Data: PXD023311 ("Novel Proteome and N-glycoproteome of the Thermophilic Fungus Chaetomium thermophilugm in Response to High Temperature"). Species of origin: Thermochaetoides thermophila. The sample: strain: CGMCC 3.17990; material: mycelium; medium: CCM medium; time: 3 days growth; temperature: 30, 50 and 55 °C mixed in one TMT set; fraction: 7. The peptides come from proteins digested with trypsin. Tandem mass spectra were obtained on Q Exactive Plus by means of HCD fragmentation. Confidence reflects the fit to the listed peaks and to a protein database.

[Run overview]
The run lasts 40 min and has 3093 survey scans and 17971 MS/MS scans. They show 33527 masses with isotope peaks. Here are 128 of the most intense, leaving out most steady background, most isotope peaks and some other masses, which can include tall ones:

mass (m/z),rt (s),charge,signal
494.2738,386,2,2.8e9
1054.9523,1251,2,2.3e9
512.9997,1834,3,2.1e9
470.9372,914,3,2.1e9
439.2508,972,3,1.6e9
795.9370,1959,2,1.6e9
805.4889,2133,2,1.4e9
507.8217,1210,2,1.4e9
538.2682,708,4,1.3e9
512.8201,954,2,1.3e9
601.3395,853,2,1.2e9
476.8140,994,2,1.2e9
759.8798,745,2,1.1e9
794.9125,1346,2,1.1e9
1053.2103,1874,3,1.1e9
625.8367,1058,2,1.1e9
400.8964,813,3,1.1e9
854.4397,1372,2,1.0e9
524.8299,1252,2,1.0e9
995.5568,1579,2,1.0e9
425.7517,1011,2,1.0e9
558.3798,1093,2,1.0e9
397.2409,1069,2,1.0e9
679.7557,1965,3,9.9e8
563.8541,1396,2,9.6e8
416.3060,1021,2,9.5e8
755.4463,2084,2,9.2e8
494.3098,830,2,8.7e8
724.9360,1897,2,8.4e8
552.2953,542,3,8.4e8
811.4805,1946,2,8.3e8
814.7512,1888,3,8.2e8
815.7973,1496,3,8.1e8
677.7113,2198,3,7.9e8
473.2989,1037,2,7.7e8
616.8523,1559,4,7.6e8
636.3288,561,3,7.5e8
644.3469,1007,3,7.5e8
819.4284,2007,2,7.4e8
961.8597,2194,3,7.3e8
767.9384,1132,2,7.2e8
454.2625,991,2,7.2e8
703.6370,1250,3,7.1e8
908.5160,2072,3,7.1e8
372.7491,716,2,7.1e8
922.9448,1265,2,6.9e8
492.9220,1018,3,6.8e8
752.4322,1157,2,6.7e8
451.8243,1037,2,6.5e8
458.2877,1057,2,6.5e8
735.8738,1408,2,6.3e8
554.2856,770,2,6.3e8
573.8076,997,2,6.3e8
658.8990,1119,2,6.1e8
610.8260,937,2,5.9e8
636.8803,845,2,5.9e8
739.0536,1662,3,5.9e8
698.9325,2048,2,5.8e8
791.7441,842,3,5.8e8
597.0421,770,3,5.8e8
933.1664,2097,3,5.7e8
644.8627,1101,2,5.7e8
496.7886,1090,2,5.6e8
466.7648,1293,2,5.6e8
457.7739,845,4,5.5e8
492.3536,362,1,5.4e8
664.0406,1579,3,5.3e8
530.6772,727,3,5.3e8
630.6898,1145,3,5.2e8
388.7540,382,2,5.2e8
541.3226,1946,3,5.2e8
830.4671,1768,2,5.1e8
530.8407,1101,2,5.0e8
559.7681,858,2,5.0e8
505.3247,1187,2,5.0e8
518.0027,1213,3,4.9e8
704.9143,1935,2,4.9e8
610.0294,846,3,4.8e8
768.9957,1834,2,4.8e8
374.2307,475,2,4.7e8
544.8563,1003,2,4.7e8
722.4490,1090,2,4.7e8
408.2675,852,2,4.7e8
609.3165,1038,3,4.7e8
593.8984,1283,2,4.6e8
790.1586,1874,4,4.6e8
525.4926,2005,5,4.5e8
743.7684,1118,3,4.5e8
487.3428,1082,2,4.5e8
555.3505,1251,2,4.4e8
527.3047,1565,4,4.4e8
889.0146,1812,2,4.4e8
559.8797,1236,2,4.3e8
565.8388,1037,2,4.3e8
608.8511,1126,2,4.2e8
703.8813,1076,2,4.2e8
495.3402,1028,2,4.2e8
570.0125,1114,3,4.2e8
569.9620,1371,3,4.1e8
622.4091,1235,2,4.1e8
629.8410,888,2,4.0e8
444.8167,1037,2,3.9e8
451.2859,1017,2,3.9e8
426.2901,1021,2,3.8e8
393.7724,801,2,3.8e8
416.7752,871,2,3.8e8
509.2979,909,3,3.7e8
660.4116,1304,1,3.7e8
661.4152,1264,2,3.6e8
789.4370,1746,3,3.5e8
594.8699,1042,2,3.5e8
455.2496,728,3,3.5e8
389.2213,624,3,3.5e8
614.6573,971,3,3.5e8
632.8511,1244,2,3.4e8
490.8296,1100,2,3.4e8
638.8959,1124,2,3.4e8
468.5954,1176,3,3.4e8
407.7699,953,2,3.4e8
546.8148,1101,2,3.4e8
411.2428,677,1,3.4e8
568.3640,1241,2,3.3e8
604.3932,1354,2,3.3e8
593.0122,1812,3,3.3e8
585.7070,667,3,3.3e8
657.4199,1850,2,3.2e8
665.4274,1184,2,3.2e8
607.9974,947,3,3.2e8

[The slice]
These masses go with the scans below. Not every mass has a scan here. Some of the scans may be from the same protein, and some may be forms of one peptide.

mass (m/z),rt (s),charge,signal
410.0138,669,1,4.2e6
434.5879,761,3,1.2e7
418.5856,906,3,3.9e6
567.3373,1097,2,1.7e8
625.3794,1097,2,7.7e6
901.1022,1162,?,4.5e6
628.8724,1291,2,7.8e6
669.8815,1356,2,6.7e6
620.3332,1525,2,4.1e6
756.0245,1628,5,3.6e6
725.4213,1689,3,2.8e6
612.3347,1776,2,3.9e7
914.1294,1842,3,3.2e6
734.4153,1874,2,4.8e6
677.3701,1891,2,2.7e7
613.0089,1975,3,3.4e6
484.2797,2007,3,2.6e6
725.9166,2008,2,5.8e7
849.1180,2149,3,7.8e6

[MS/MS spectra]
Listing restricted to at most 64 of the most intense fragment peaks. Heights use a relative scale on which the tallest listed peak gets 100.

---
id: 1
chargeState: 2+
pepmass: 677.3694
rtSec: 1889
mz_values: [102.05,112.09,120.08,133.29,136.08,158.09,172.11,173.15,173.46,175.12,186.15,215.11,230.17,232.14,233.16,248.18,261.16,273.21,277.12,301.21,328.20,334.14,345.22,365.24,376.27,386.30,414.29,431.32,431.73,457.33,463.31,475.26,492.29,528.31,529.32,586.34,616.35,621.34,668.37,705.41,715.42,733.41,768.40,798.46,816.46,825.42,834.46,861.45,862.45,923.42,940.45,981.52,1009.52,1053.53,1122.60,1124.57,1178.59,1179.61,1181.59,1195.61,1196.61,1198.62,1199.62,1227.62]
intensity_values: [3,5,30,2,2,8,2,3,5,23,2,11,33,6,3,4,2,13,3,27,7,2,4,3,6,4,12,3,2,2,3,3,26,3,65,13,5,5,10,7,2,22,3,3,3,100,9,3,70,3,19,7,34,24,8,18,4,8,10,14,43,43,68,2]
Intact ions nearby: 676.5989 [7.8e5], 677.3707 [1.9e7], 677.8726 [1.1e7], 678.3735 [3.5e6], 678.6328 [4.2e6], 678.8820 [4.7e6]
Proposed sequence: (+229.16)-ALDGFEFLGR
ID confidence: 99%
Could also be: none close
Peak identities:
- 175.12: y1
- 232.14: y2
- 345.22: y3
- 492.29: y4
- 621.34: y5
- 768.40: y6
- 825.42: y7
- 940.45: y8
- 1053.53: y9
- 301.21: b1
- 414.29: b2
- 529.32: b3
- 586.34: b4
- 733.41: b5
- 862.45: b6
- 1009.52: b7
- 1122.60: b8
- 1179.61: b9
- 158.09: y1-NH3
- 215.11: y2-NH3
- 328.20: y3-NH3
- 475.26: y4-NH3
- 923.42: y8-NH3
- 273.21: a1
- 386.30: a2
- 705.41: a5
- 834.46: a6
- 981.52: a7
- 668.37: precursor-H2O²⁺
- 233.16: internal FL-CO
- 261.16: internal FL
- 277.12: internal FE
- 334.14: internal GFE
- 102.05: imm(E)
- 112.09: imm(R-NH3)
- 120.08: imm(F)
- 230.17: cleaved tag

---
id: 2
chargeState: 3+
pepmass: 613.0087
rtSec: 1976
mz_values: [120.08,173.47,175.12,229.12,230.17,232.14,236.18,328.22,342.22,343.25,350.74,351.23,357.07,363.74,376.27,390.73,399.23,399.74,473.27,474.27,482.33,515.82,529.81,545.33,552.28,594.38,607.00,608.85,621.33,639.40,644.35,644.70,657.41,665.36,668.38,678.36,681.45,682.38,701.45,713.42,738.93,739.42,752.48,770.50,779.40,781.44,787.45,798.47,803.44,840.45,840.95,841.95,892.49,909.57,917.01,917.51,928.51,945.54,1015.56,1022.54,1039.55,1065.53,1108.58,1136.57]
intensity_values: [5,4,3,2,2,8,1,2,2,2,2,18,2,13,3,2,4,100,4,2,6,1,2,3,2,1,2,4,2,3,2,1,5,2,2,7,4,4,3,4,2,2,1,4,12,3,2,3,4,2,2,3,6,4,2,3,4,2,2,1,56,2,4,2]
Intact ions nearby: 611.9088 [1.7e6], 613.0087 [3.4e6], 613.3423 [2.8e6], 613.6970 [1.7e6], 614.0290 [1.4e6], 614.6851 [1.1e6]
Proposed sequence: (+229.16)-RLPSN(+0.98)FITGFLEGR
ID confidence: 98%
Could also be: none close
Peak identities:
- 175.12: y1
- 232.14: y2
- 474.27: y4
- 621.33: y5
- 678.36: y6
- 779.40: y7
- 892.49: y8
- 1039.55: y9
- 342.22: b4²⁺
- 798.47: b5
- 399.74: b5²⁺
- 945.54: b6
- 473.27: b6²⁺
- 529.81: b7²⁺
- 608.85: b9²⁺
- 682.38: b10²⁺
- 738.93: b11²⁺
- 803.44: b12²⁺
- 1136.57: y10-H2O
- 482.33: b2-NH3
- 781.44: b5-NH3
- 390.73: b5-H2O²⁺
- 928.51: b6-NH3
- 607.00: precursor-H2O³⁺
- 120.08: imm(F)
- 230.17: cleaved tag
- 739.42: b11²⁺ isotope

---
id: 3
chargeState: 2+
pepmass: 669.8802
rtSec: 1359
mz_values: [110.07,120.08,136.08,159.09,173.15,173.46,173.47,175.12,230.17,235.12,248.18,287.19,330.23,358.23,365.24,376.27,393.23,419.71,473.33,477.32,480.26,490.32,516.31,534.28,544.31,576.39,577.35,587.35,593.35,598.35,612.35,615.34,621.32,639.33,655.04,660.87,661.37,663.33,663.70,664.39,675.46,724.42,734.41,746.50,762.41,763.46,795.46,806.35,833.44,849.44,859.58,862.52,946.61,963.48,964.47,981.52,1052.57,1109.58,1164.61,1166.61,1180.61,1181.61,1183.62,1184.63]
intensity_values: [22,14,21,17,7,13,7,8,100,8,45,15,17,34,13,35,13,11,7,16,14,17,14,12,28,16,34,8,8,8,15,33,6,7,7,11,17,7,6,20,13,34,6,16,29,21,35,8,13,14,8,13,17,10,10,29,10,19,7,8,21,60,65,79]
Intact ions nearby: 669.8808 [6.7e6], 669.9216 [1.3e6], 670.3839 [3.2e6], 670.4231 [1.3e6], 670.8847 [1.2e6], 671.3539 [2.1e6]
Proposed sequence: (+229.16)-GAWAFSNK(+229.16)
ID confidence: 99%
Could also be: none close
Peak identities:
- 376.27: y1
- 490.32: y2
- 577.35: y3
- 724.42: y4
- 795.46: y5
- 1052.57: y7
- 287.19: b1
- 358.23: b2
- 544.31: b3
- 615.34: b4
- 762.41: b5
- 849.44: b6
- 330.23: a2
- 516.31: a3
- 587.35: a4
- 660.87: precursor-H2O²⁺
- 661.37: precursor-NH3²⁺
- 120.08: imm(F)
- 159.09: imm(W)
- 230.17: cleaved tag
Probably co-isolated: (+229.16)-YSLAVVTK(+229.16)/2 at m/z 669.92, with y2 477.32, b2 480.26, y3 576.39, b4 664.39, y4 675.46, y5 746.50, y6 859.58, b6 862.52, y7 946.61

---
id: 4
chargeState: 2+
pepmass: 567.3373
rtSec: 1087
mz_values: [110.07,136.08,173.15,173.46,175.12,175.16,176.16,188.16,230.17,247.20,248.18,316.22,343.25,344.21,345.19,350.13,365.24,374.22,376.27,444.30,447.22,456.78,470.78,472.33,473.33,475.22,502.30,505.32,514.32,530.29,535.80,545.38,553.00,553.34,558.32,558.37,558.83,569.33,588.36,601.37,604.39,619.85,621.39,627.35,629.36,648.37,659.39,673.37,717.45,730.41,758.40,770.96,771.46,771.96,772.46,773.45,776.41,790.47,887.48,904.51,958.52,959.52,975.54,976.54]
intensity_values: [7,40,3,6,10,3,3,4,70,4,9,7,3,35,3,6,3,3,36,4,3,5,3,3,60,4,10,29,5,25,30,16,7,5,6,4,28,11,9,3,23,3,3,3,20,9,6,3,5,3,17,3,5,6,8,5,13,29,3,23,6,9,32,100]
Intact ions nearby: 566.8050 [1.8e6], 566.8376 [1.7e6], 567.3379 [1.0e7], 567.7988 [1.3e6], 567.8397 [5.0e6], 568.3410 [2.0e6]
Proposed sequence: not identified

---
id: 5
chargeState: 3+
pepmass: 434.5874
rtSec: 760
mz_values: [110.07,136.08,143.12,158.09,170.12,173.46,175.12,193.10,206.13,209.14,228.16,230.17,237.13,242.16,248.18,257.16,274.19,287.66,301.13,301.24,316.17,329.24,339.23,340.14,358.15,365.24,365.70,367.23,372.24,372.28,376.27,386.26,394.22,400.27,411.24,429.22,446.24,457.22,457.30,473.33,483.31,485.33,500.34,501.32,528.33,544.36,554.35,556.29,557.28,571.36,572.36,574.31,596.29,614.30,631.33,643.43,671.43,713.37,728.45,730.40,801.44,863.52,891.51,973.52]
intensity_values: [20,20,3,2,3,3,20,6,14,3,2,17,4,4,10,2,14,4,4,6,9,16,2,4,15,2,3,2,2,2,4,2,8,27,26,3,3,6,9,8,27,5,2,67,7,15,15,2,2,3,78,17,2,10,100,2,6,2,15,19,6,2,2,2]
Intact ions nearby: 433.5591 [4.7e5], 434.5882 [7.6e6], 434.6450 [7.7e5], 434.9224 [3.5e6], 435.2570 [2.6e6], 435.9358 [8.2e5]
Proposed sequence: (+229.16)-VATAVGYHVR
ID confidence: 99%
Could also be: none close
Peak identities:
- 175.12: y1
- 274.19: y2
- 411.24: y3
- 206.13: y3²⁺
- 574.31: y4
- 287.66: y4²⁺
- 631.33: y5
- 316.17: y5²⁺
- 730.40: y6
- 365.70: y6²⁺
- 801.44: y7
- 973.52: y9
- 329.24: b1
- 400.27: b2
- 501.32: b3
- 572.36: b4
- 671.43: b5
- 728.45: b6
- 891.51: b7
- 158.09: y1-NH3
- 257.16: y2-NH3
- 394.22: y3-NH3
- 557.28: y4-NH3
- 614.30: y5-NH3
- 713.37: y6-NH3
- 483.31: b3-H2O
- 554.35: b4-H2O
- 301.24: a1
- 372.28: a2
- 473.33: a3
- 544.36: a4
- 643.43: a5
- 863.52: a7
- 209.14: internal HV-CO
- 237.13: internal HV
- 301.13: internal YH
- 358.15: internal GYH
- 457.22: internal VGYH
- 110.07: imm(H)
- 136.08: imm(Y)
- 230.17: cleaved tag

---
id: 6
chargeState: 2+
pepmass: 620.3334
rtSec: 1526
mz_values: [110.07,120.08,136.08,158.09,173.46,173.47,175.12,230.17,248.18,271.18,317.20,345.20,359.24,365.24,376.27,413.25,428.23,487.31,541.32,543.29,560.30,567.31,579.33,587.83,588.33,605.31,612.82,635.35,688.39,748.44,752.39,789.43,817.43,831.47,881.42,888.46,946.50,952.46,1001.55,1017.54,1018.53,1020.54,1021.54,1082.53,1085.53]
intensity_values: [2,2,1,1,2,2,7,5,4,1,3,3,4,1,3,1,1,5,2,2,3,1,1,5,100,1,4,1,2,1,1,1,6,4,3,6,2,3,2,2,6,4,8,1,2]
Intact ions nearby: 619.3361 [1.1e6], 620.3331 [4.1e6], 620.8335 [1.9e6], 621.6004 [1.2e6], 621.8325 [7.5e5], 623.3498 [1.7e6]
Proposed sequence: (+229.16)-DM(+15.99)IFEALR
ID confidence: 90%
Could also be: none close
Peak identities:
- 175.12: y1
- 359.24: y3
- 635.35: y5
- 748.44: y6
- 345.20: b1
- 605.31: b3
- 752.39: b4
- 881.42: b5
- 952.46: b6
- 158.09: y1-NH3
- 271.18: y2-NH3
- 831.47: y7-CH4SO
- 428.23: b2-CH4SO
- 541.32: b3-CH4SO
- 688.39: b4-CH4SO
- 817.43: b5-CH4SO
- 888.46: b6-CH4SO
- 1001.55: b7-CH4SO
- 317.20: a1
- 588.33: precursor-CH4SO²⁺
- 120.08: imm(F)
- 230.17: cleaved tag

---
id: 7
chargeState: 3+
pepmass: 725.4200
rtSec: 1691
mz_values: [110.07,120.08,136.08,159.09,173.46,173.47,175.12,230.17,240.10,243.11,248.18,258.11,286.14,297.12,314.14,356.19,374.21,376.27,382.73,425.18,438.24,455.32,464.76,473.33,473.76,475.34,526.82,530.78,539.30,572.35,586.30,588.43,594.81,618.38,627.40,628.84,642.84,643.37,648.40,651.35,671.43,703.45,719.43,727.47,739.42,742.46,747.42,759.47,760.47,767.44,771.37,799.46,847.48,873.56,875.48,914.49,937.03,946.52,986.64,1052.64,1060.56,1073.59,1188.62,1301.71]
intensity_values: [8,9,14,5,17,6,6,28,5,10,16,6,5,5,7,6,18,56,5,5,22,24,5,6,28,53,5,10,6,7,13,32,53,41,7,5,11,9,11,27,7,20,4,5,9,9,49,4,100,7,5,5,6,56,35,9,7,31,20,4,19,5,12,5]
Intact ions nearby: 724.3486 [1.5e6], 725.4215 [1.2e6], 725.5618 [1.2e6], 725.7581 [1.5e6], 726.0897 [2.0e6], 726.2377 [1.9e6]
Proposed sequence: unknown

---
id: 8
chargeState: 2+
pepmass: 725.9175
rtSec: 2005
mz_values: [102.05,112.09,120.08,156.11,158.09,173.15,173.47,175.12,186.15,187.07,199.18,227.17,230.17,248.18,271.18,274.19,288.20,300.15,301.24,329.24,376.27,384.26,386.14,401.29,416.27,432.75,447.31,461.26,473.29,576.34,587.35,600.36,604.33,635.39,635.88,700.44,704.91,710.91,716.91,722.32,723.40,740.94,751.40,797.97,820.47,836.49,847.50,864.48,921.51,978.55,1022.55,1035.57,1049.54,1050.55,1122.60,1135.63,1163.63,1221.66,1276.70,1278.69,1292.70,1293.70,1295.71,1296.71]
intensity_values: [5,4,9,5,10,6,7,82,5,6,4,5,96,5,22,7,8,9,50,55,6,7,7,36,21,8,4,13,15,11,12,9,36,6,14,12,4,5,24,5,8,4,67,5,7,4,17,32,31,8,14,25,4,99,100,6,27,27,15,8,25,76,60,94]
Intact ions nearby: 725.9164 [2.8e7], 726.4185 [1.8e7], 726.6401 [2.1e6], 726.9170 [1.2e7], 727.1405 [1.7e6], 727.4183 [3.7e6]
Proposed sequence: (+229.16)-VSGMFLGEILR
ID confidence: 99%
Could also be: none close
Peak identities:
- 175.12: y1
- 288.20: y2
- 401.29: y3
- 587.35: y5
- 700.44: y6
- 847.50: y7
- 978.55: y8
- 1035.57: y9
- 1122.60: y10
- 329.24: b1
- 416.27: b2
- 473.29: b3
- 604.33: b4
- 751.40: b5
- 864.48: b6
- 921.51: b7
- 1050.55: b8
- 1163.63: b9
- 1276.70: b10
- 158.09: y1-NH3
- 271.18: y2-NH3
- 384.26: y3-NH3
- 301.24: a1
- 576.34: a4
- 723.40: a5
- 836.49: a6
- 1022.55: a8
- 1135.63: a9
- 716.91: precursor-H2O²⁺
- 187.07: internal GE
- 199.18: internal IL-CO
- 227.17: internal IL
- 300.15: internal LGE
- 102.05: imm(E)
- 112.09: imm(R-NH3)
- 120.08: imm(F)
- 230.17: cleaved tag

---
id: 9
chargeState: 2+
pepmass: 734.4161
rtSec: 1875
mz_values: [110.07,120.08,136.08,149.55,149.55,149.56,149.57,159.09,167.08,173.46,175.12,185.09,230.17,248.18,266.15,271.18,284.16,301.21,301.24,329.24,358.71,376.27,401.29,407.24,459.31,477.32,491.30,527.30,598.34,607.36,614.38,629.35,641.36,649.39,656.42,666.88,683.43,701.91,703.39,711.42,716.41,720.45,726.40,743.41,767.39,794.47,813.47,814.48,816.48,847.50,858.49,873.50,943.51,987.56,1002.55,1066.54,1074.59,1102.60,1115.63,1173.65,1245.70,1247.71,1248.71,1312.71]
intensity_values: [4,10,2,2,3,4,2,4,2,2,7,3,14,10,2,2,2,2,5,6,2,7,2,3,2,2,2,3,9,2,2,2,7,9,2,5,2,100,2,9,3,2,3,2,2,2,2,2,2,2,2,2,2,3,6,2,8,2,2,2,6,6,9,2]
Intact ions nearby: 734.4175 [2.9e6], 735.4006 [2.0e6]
Proposed sequence: (+229.16)-VSGM(+15.99)FLGEILR picked at isotope +1
ID confidence: 65%
Could also be: none close
Peak identities:
- 175.12: y1
- 401.29: y3
- 847.50: y7
- 329.24: b1
- 767.39: b5
- 1066.54: b8
- 271.18: y2-NH3
- 987.56: y9-CH4SO
- 1074.59: y10-CH4SO
- 703.39: b5-CH4SO
- 816.48: b6-CH4SO
- 873.50: b7-CH4SO
- 1002.55: b8-CH4SO
- 1115.63: b9-CH4SO
- 301.24: a1
- 701.91: precursor-CH4SO²⁺
- 120.08: imm(F)
- 230.17: cleaved tag

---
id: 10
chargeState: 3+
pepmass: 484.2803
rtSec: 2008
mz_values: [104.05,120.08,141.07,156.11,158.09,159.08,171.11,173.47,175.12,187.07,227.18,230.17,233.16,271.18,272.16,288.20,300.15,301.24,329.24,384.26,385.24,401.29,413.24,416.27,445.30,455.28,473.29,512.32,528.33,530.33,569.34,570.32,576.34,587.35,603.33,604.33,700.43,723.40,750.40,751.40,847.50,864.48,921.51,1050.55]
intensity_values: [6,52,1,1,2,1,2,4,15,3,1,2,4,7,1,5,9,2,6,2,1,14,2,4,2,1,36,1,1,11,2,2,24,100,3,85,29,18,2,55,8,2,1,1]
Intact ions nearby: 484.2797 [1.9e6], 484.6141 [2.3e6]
The same neutral mass as scan 8, at another charge and at about the same time. Recurring here: scan 8's b7, b8, y1, y2, y3, y5, y6 and y7.
Proposed sequence: (+229.16)-VSGMFLGEILR
ID confidence: 99%
Could also be: none close
Peak identities:
- 175.12: y1
- 288.20: y2
- 401.29: y3
- 530.33: y4
- 587.35: y5
- 700.43: y6
- 847.50: y7
- 329.24: b1
- 416.27: b2
- 473.29: b3
- 604.33: b4
- 751.40: b5
- 864.48: b6
- 921.51: b7
- 1050.55: b8
- 158.09: y1-NH3
- 271.18: y2-NH3
- 384.26: y3-NH3
- 512.32: y4-H2O
- 569.34: y5-H2O
- 570.32: y5-NH3
- 455.28: b3-H2O
- 301.24: a1
- 445.30: a3
- 576.34: a4
- 723.40: a5
- 159.08: internal GE-CO
- 171.11: internal LG
- 187.07: internal GE
- 227.18: internal IL
- 300.15: internal LGE
- 413.24: internal LGEI
- 104.05: imm(M)
- 120.08: imm(F)
- 230.17: cleaved tag

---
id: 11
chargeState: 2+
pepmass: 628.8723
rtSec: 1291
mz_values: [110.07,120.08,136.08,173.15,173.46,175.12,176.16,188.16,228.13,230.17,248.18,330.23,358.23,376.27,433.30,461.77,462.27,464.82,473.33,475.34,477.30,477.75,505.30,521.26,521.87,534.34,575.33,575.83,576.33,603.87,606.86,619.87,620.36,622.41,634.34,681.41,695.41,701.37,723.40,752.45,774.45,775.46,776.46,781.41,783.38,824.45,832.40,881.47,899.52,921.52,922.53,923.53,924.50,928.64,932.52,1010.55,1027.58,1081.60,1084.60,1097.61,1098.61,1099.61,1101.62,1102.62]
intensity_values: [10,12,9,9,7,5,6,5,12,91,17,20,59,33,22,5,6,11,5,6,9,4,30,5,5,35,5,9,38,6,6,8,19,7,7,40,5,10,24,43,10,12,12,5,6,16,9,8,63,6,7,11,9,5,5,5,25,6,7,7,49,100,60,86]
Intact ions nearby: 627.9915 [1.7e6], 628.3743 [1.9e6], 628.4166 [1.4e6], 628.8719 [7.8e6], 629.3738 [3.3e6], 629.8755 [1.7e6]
Proposed sequence: (+229.16)-QFAFTGK(+229.16)
ID confidence: 99%
Could also be: none close
Peak identities:
- 376.27: y1
- 433.30: y2
- 534.34: y3
- 681.41: y4
- 752.45: y5
- 899.52: y6
- 358.23: b1
- 505.30: b2
- 576.33: b3
- 723.40: b4
- 824.45: b5
- 881.47: b6
- 330.23: a1
- 477.30: a2
- 695.41: a4
- 619.87: precursor-H2O²⁺
- 620.36: precursor-NH3²⁺
- 120.08: imm(F)
- 230.17: cleaved tag

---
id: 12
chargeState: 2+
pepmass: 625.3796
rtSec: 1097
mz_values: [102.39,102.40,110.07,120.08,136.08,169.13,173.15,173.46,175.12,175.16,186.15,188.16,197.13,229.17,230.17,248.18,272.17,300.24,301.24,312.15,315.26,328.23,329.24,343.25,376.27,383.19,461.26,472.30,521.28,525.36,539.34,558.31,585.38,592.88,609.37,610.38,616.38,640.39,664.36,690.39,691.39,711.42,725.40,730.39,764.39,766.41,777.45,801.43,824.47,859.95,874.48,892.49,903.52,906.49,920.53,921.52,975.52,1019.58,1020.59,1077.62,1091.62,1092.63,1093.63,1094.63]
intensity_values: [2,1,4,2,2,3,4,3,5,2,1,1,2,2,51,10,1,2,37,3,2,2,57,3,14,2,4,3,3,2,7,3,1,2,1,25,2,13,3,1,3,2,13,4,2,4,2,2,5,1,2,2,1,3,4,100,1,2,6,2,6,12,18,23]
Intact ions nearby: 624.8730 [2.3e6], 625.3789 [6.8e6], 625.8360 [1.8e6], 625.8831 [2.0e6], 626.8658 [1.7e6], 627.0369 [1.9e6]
Proposed sequence: (+229.16)-VPVDAYK(+229.16)
ID confidence: 99%
Could also be: none close
Peak identities:
- 376.27: y1
- 539.34: y2
- 610.38: y3
- 725.40: y4
- 824.47: y5
- 921.52: y6
- 461.26: y6²⁺
- 329.24: b1
- 525.36: b3
- 640.39: b4
- 711.42: b5
- 874.48: b6
- 903.52: y6-H2O
- 301.24: a1
- 169.13: internal PV-CO
- 197.13: internal PV
- 312.15: internal PVD
- 383.19: internal PVDA
- 136.08: imm(Y)
- 230.17: cleaved tag

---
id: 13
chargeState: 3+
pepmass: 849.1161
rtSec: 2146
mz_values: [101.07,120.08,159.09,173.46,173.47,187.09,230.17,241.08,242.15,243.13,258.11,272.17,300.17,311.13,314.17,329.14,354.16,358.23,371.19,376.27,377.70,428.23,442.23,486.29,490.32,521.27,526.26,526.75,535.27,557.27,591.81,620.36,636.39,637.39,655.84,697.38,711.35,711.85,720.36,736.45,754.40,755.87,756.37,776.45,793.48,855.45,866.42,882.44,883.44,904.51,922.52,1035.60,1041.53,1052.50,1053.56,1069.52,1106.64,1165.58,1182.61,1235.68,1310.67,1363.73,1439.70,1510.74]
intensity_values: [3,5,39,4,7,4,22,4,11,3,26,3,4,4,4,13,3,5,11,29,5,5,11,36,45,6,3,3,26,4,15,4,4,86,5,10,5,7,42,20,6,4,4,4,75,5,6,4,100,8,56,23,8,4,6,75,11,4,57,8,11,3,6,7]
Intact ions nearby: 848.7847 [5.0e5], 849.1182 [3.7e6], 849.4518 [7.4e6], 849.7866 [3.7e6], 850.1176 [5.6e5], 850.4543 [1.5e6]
Proposed sequence: (+229.16)-QQPNGEWLQEAIEGVFNK(+229.16)
ID confidence: 99%
Could also be: none close
Peak identities:
- 376.27: y1
- 490.32: y2
- 637.39: y3
- 736.45: y4
- 793.48: y5
- 922.52: y6
- 1035.60: y7
- 1106.64: y8
- 1235.68: y9
- 1363.73: y10
- 358.23: b1
- 486.29: b2
- 697.38: b4
- 754.40: b5
- 883.44: b6
- 1069.52: b7
- 1182.61: b8
- 1310.67: b9
- 1439.70: b10
- 1510.74: b11
- 620.36: y3-NH3
- 776.45: y5-NH3
- 904.51: y6-H2O
- 866.42: b6-NH3
- 1052.50: b7-NH3
- 1165.58: b8-NH3
- 855.45: a6
- 1041.53: a7
- 242.15: internal LQ
- 243.13: internal IE
- 258.11: internal QE
- 272.17: internal WL-CO
- 300.17: internal WL
- 311.13: internal QEA-H2O
- 314.17: internal EAI
- 329.14: internal QEA
- 371.19: internal LQE
- 428.23: internal WLQ
- 442.23: internal LQEA
- 557.27: internal EWLQ
- 101.07: imm(Q)
- 120.08: imm(F)
- 159.09: imm(W)
- 230.17: cleaved tag

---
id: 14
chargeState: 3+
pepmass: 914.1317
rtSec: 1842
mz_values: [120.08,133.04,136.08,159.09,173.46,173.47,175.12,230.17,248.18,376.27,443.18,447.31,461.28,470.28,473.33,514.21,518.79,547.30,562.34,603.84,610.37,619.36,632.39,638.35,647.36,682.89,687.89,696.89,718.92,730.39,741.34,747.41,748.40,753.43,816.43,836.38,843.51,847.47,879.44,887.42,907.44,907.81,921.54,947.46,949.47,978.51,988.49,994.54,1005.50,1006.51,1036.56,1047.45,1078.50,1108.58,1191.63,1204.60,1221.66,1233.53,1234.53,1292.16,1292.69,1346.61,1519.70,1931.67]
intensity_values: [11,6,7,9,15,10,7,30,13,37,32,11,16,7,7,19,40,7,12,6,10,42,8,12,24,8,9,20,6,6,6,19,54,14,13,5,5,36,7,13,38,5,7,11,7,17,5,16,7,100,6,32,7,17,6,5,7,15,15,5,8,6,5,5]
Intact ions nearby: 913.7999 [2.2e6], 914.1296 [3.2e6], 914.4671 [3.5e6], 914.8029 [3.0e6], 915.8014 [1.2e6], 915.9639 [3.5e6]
Proposed sequence: (+229.16)-TSTIDC(+57.02)VPTEDALNFVEGGEK(+229.16)
ID confidence: 99%
Could also be: none close
Peak identities:
- 376.27: y1
- 562.34: y3
- 619.36: y4
- 748.40: y5
- 847.47: y6
- 994.54: y7
- 1108.58: y8
- 1221.66: y9
- 1292.69: y10
- 632.39: b4
- 747.41: b5
- 907.44: b6
- 1006.51: b7
- 1204.60: b9
- 1519.70: b12
- 730.39: y5-H2O
- 988.49: b7-H2O
- 879.44: a6
- 978.51: a7
- 443.18: internal PTED
- 514.21: internal PTEDA
- 120.08: imm(F)
- 133.04: imm(C(cam))
- 230.17: cleaved tag

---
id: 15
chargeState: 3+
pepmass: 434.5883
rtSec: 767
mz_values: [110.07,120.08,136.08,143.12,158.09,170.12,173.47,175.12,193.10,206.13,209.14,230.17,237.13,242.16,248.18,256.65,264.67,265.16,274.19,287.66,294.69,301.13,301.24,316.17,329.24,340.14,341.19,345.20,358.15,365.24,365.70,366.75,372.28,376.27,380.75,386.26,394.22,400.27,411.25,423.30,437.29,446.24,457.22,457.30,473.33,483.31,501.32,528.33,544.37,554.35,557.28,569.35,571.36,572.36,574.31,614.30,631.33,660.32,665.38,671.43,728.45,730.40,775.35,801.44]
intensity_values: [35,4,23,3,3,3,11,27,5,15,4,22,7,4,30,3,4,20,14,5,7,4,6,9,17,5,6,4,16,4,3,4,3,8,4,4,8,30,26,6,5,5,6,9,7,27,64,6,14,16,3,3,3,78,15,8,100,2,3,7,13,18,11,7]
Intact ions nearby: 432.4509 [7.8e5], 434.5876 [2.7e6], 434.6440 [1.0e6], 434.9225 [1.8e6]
Same precursor as scan 5 and at about the same time. Recurring here: scan 5's y3²⁺, y4, y4²⁺, y5, y5²⁺, y6, y6²⁺ and y7.
Proposed sequence: (+229.16)-VATAVGYHVR
ID confidence: 99%
Could also be: none close
Peak identities:
- 175.12: y1
- 274.19: y2
- 411.25: y3
- 206.13: y3²⁺
- 574.31: y4
- 287.66: y4²⁺
- 631.33: y5
- 316.17: y5²⁺
- 730.40: y6
- 365.70: y6²⁺
- 801.44: y7
- 329.24: b1
- 400.27: b2
- 501.32: b3
- 572.36: b4
- 671.43: b5
- 728.45: b6
- 158.09: y1-NH3
- 394.22: y3-NH3
- 557.28: y4-NH3
- 614.30: y5-NH3
- 483.31: b3-H2O
- 554.35: b4-H2O
- 301.24: a1
- 372.28: a2
- 473.33: a3
- 544.37: a4
- 209.14: internal HV-CO
- 237.13: internal HV
- 301.13: internal YH
- 358.15: internal GYH
- 457.22: internal VGYH
- 110.07: imm(H)
- 136.08: imm(Y)
- 230.17: cleaved tag

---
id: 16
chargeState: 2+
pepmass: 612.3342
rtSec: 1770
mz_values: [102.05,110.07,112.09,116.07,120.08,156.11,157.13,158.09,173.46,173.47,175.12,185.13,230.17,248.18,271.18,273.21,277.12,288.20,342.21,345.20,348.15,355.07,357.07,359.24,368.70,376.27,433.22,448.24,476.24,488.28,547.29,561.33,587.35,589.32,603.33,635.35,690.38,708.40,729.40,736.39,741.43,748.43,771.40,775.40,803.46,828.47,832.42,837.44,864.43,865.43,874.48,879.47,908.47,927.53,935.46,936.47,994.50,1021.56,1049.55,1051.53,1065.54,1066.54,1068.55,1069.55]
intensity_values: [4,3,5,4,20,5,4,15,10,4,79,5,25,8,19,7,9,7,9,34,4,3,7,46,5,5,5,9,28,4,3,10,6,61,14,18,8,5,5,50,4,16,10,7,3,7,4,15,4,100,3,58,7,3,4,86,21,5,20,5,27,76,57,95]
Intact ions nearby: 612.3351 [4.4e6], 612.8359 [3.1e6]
Compared with scan 6, this peptide measures about 16.00 Da lighter. The peaks in common include scan 6's b1, y1, y3, y5 and y6. Shifted by that mass: scan 6's b3 to 589.32, b4 to 736.39, b5 to 865.43, b6 to 936.47.
Proposed sequence: (+229.16)-DMIFEALR
ID confidence: 99%
Could also be: none close
Peak identities:
- 175.12: y1
- 288.20: y2
- 359.24: y3
- 488.28: y4
- 635.35: y5
- 748.43: y6
- 879.47: y7
- 345.20: b1
- 476.24: b2
- 589.32: b3
- 736.39: b4
- 865.43: b5
- 936.47: b6
- 1049.55: b7
- 158.09: y1-NH3
- 271.18: y2-NH3
- 342.21: y3-NH3
- 448.24: a2
- 561.33: a3
- 708.40: a4
- 837.44: a5
- 908.47: a6
- 1021.56: a7
- 603.33: precursor-H2O²⁺
- 157.13: internal AL-CO
- 185.13: internal AL
- 277.12: internal FE
- 348.15: internal FEA
- 102.05: imm(E)
- 112.09: imm(R-NH3)
- 120.08: imm(F)
- 230.17: cleaved tag

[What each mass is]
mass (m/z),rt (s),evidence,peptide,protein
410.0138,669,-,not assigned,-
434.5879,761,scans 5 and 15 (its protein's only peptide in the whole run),(+229.16)-VATAVGYHVR,NmrA-like domain-containing protein (G0SE31) (rests on one peptide)
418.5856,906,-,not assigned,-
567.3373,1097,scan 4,not assigned,-
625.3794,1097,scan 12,(+229.16)-VPVDAYK(+229.16),Structural maintenance of chromosomes protein (G0S6B9)
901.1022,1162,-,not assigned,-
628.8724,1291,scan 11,(+229.16)-QFAFTGK(+229.16),Large ribosomal subunit protein mL67 (G0S4G5)
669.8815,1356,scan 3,(+229.16)-GAWAFSNK(+229.16),Terpene cyclase/mutase family member (G0S783)
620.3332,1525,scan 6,(+229.16)-DM(+15.99)IFEALR,Phosphotransferase (G0S1V6)
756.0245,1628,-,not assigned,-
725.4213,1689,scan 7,not assigned,-
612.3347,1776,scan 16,(+229.16)-DMIFEALR,Phosphotransferase (G0S1V6)
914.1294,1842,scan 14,(+229.16)-TSTIDC(+57.02)VPTEDALNFVEGGEK(+229.16),Structural maintenance of chromosomes protein (G0S6B9)
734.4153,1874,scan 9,(+229.16)-VSGM(+15.99)FLGEILR picked at isotope +1 (uncertain),"Phosphotransferase (G0S1V6), if the peptide is right"
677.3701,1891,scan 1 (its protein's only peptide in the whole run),(+229.16)-ALDGFEFLGR,U2 small nuclear ribonucleoprotein B'-like protein (G0SBL9) (rests on one peptide)
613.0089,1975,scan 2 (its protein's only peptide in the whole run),(+229.16)-RLPSN(+0.98)FITGFLEGR,NADH-ubiquinone oxidoreductase B14 subunit-like protein (G0S4Q3) (rests on one peptide)
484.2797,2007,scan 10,(+229.16)-VSGMFLGEILR,Phosphotransferase (G0S1V6)
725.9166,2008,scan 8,(+229.16)-VSGMFLGEILR,Phosphotransferase (G0S1V6)
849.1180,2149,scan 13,(+229.16)-QQPNGEWLQEAIEGVFNK(+229.16),Terpene cyclase/mutase family member (G0S783)

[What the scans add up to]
- Scans 3 and 13: 2 peptides of Terpene cyclase/mutase family member (CTHT_0027770, G0S783, Chaetomium thermophilum). These scans cover residues 470-477 and 708-725 of its 758 residues.
- Scans 6, 8, 10 and 16: 2 peptides of Phosphotransferase (CTHT_0014980, G0S1V6, Chaetomium thermophilum). These scans cover residues 304-314 and 453-460 of its 547 residues. Scan 9 may belong here too.
- Scans 12 and 14: 2 peptides of Structural maintenance of chromosomes protein (CTHT_0026200, G0S6B9, Chaetomium thermophilum). These scans cover residues 534-540 and 1186-1206 of its 1207 residues.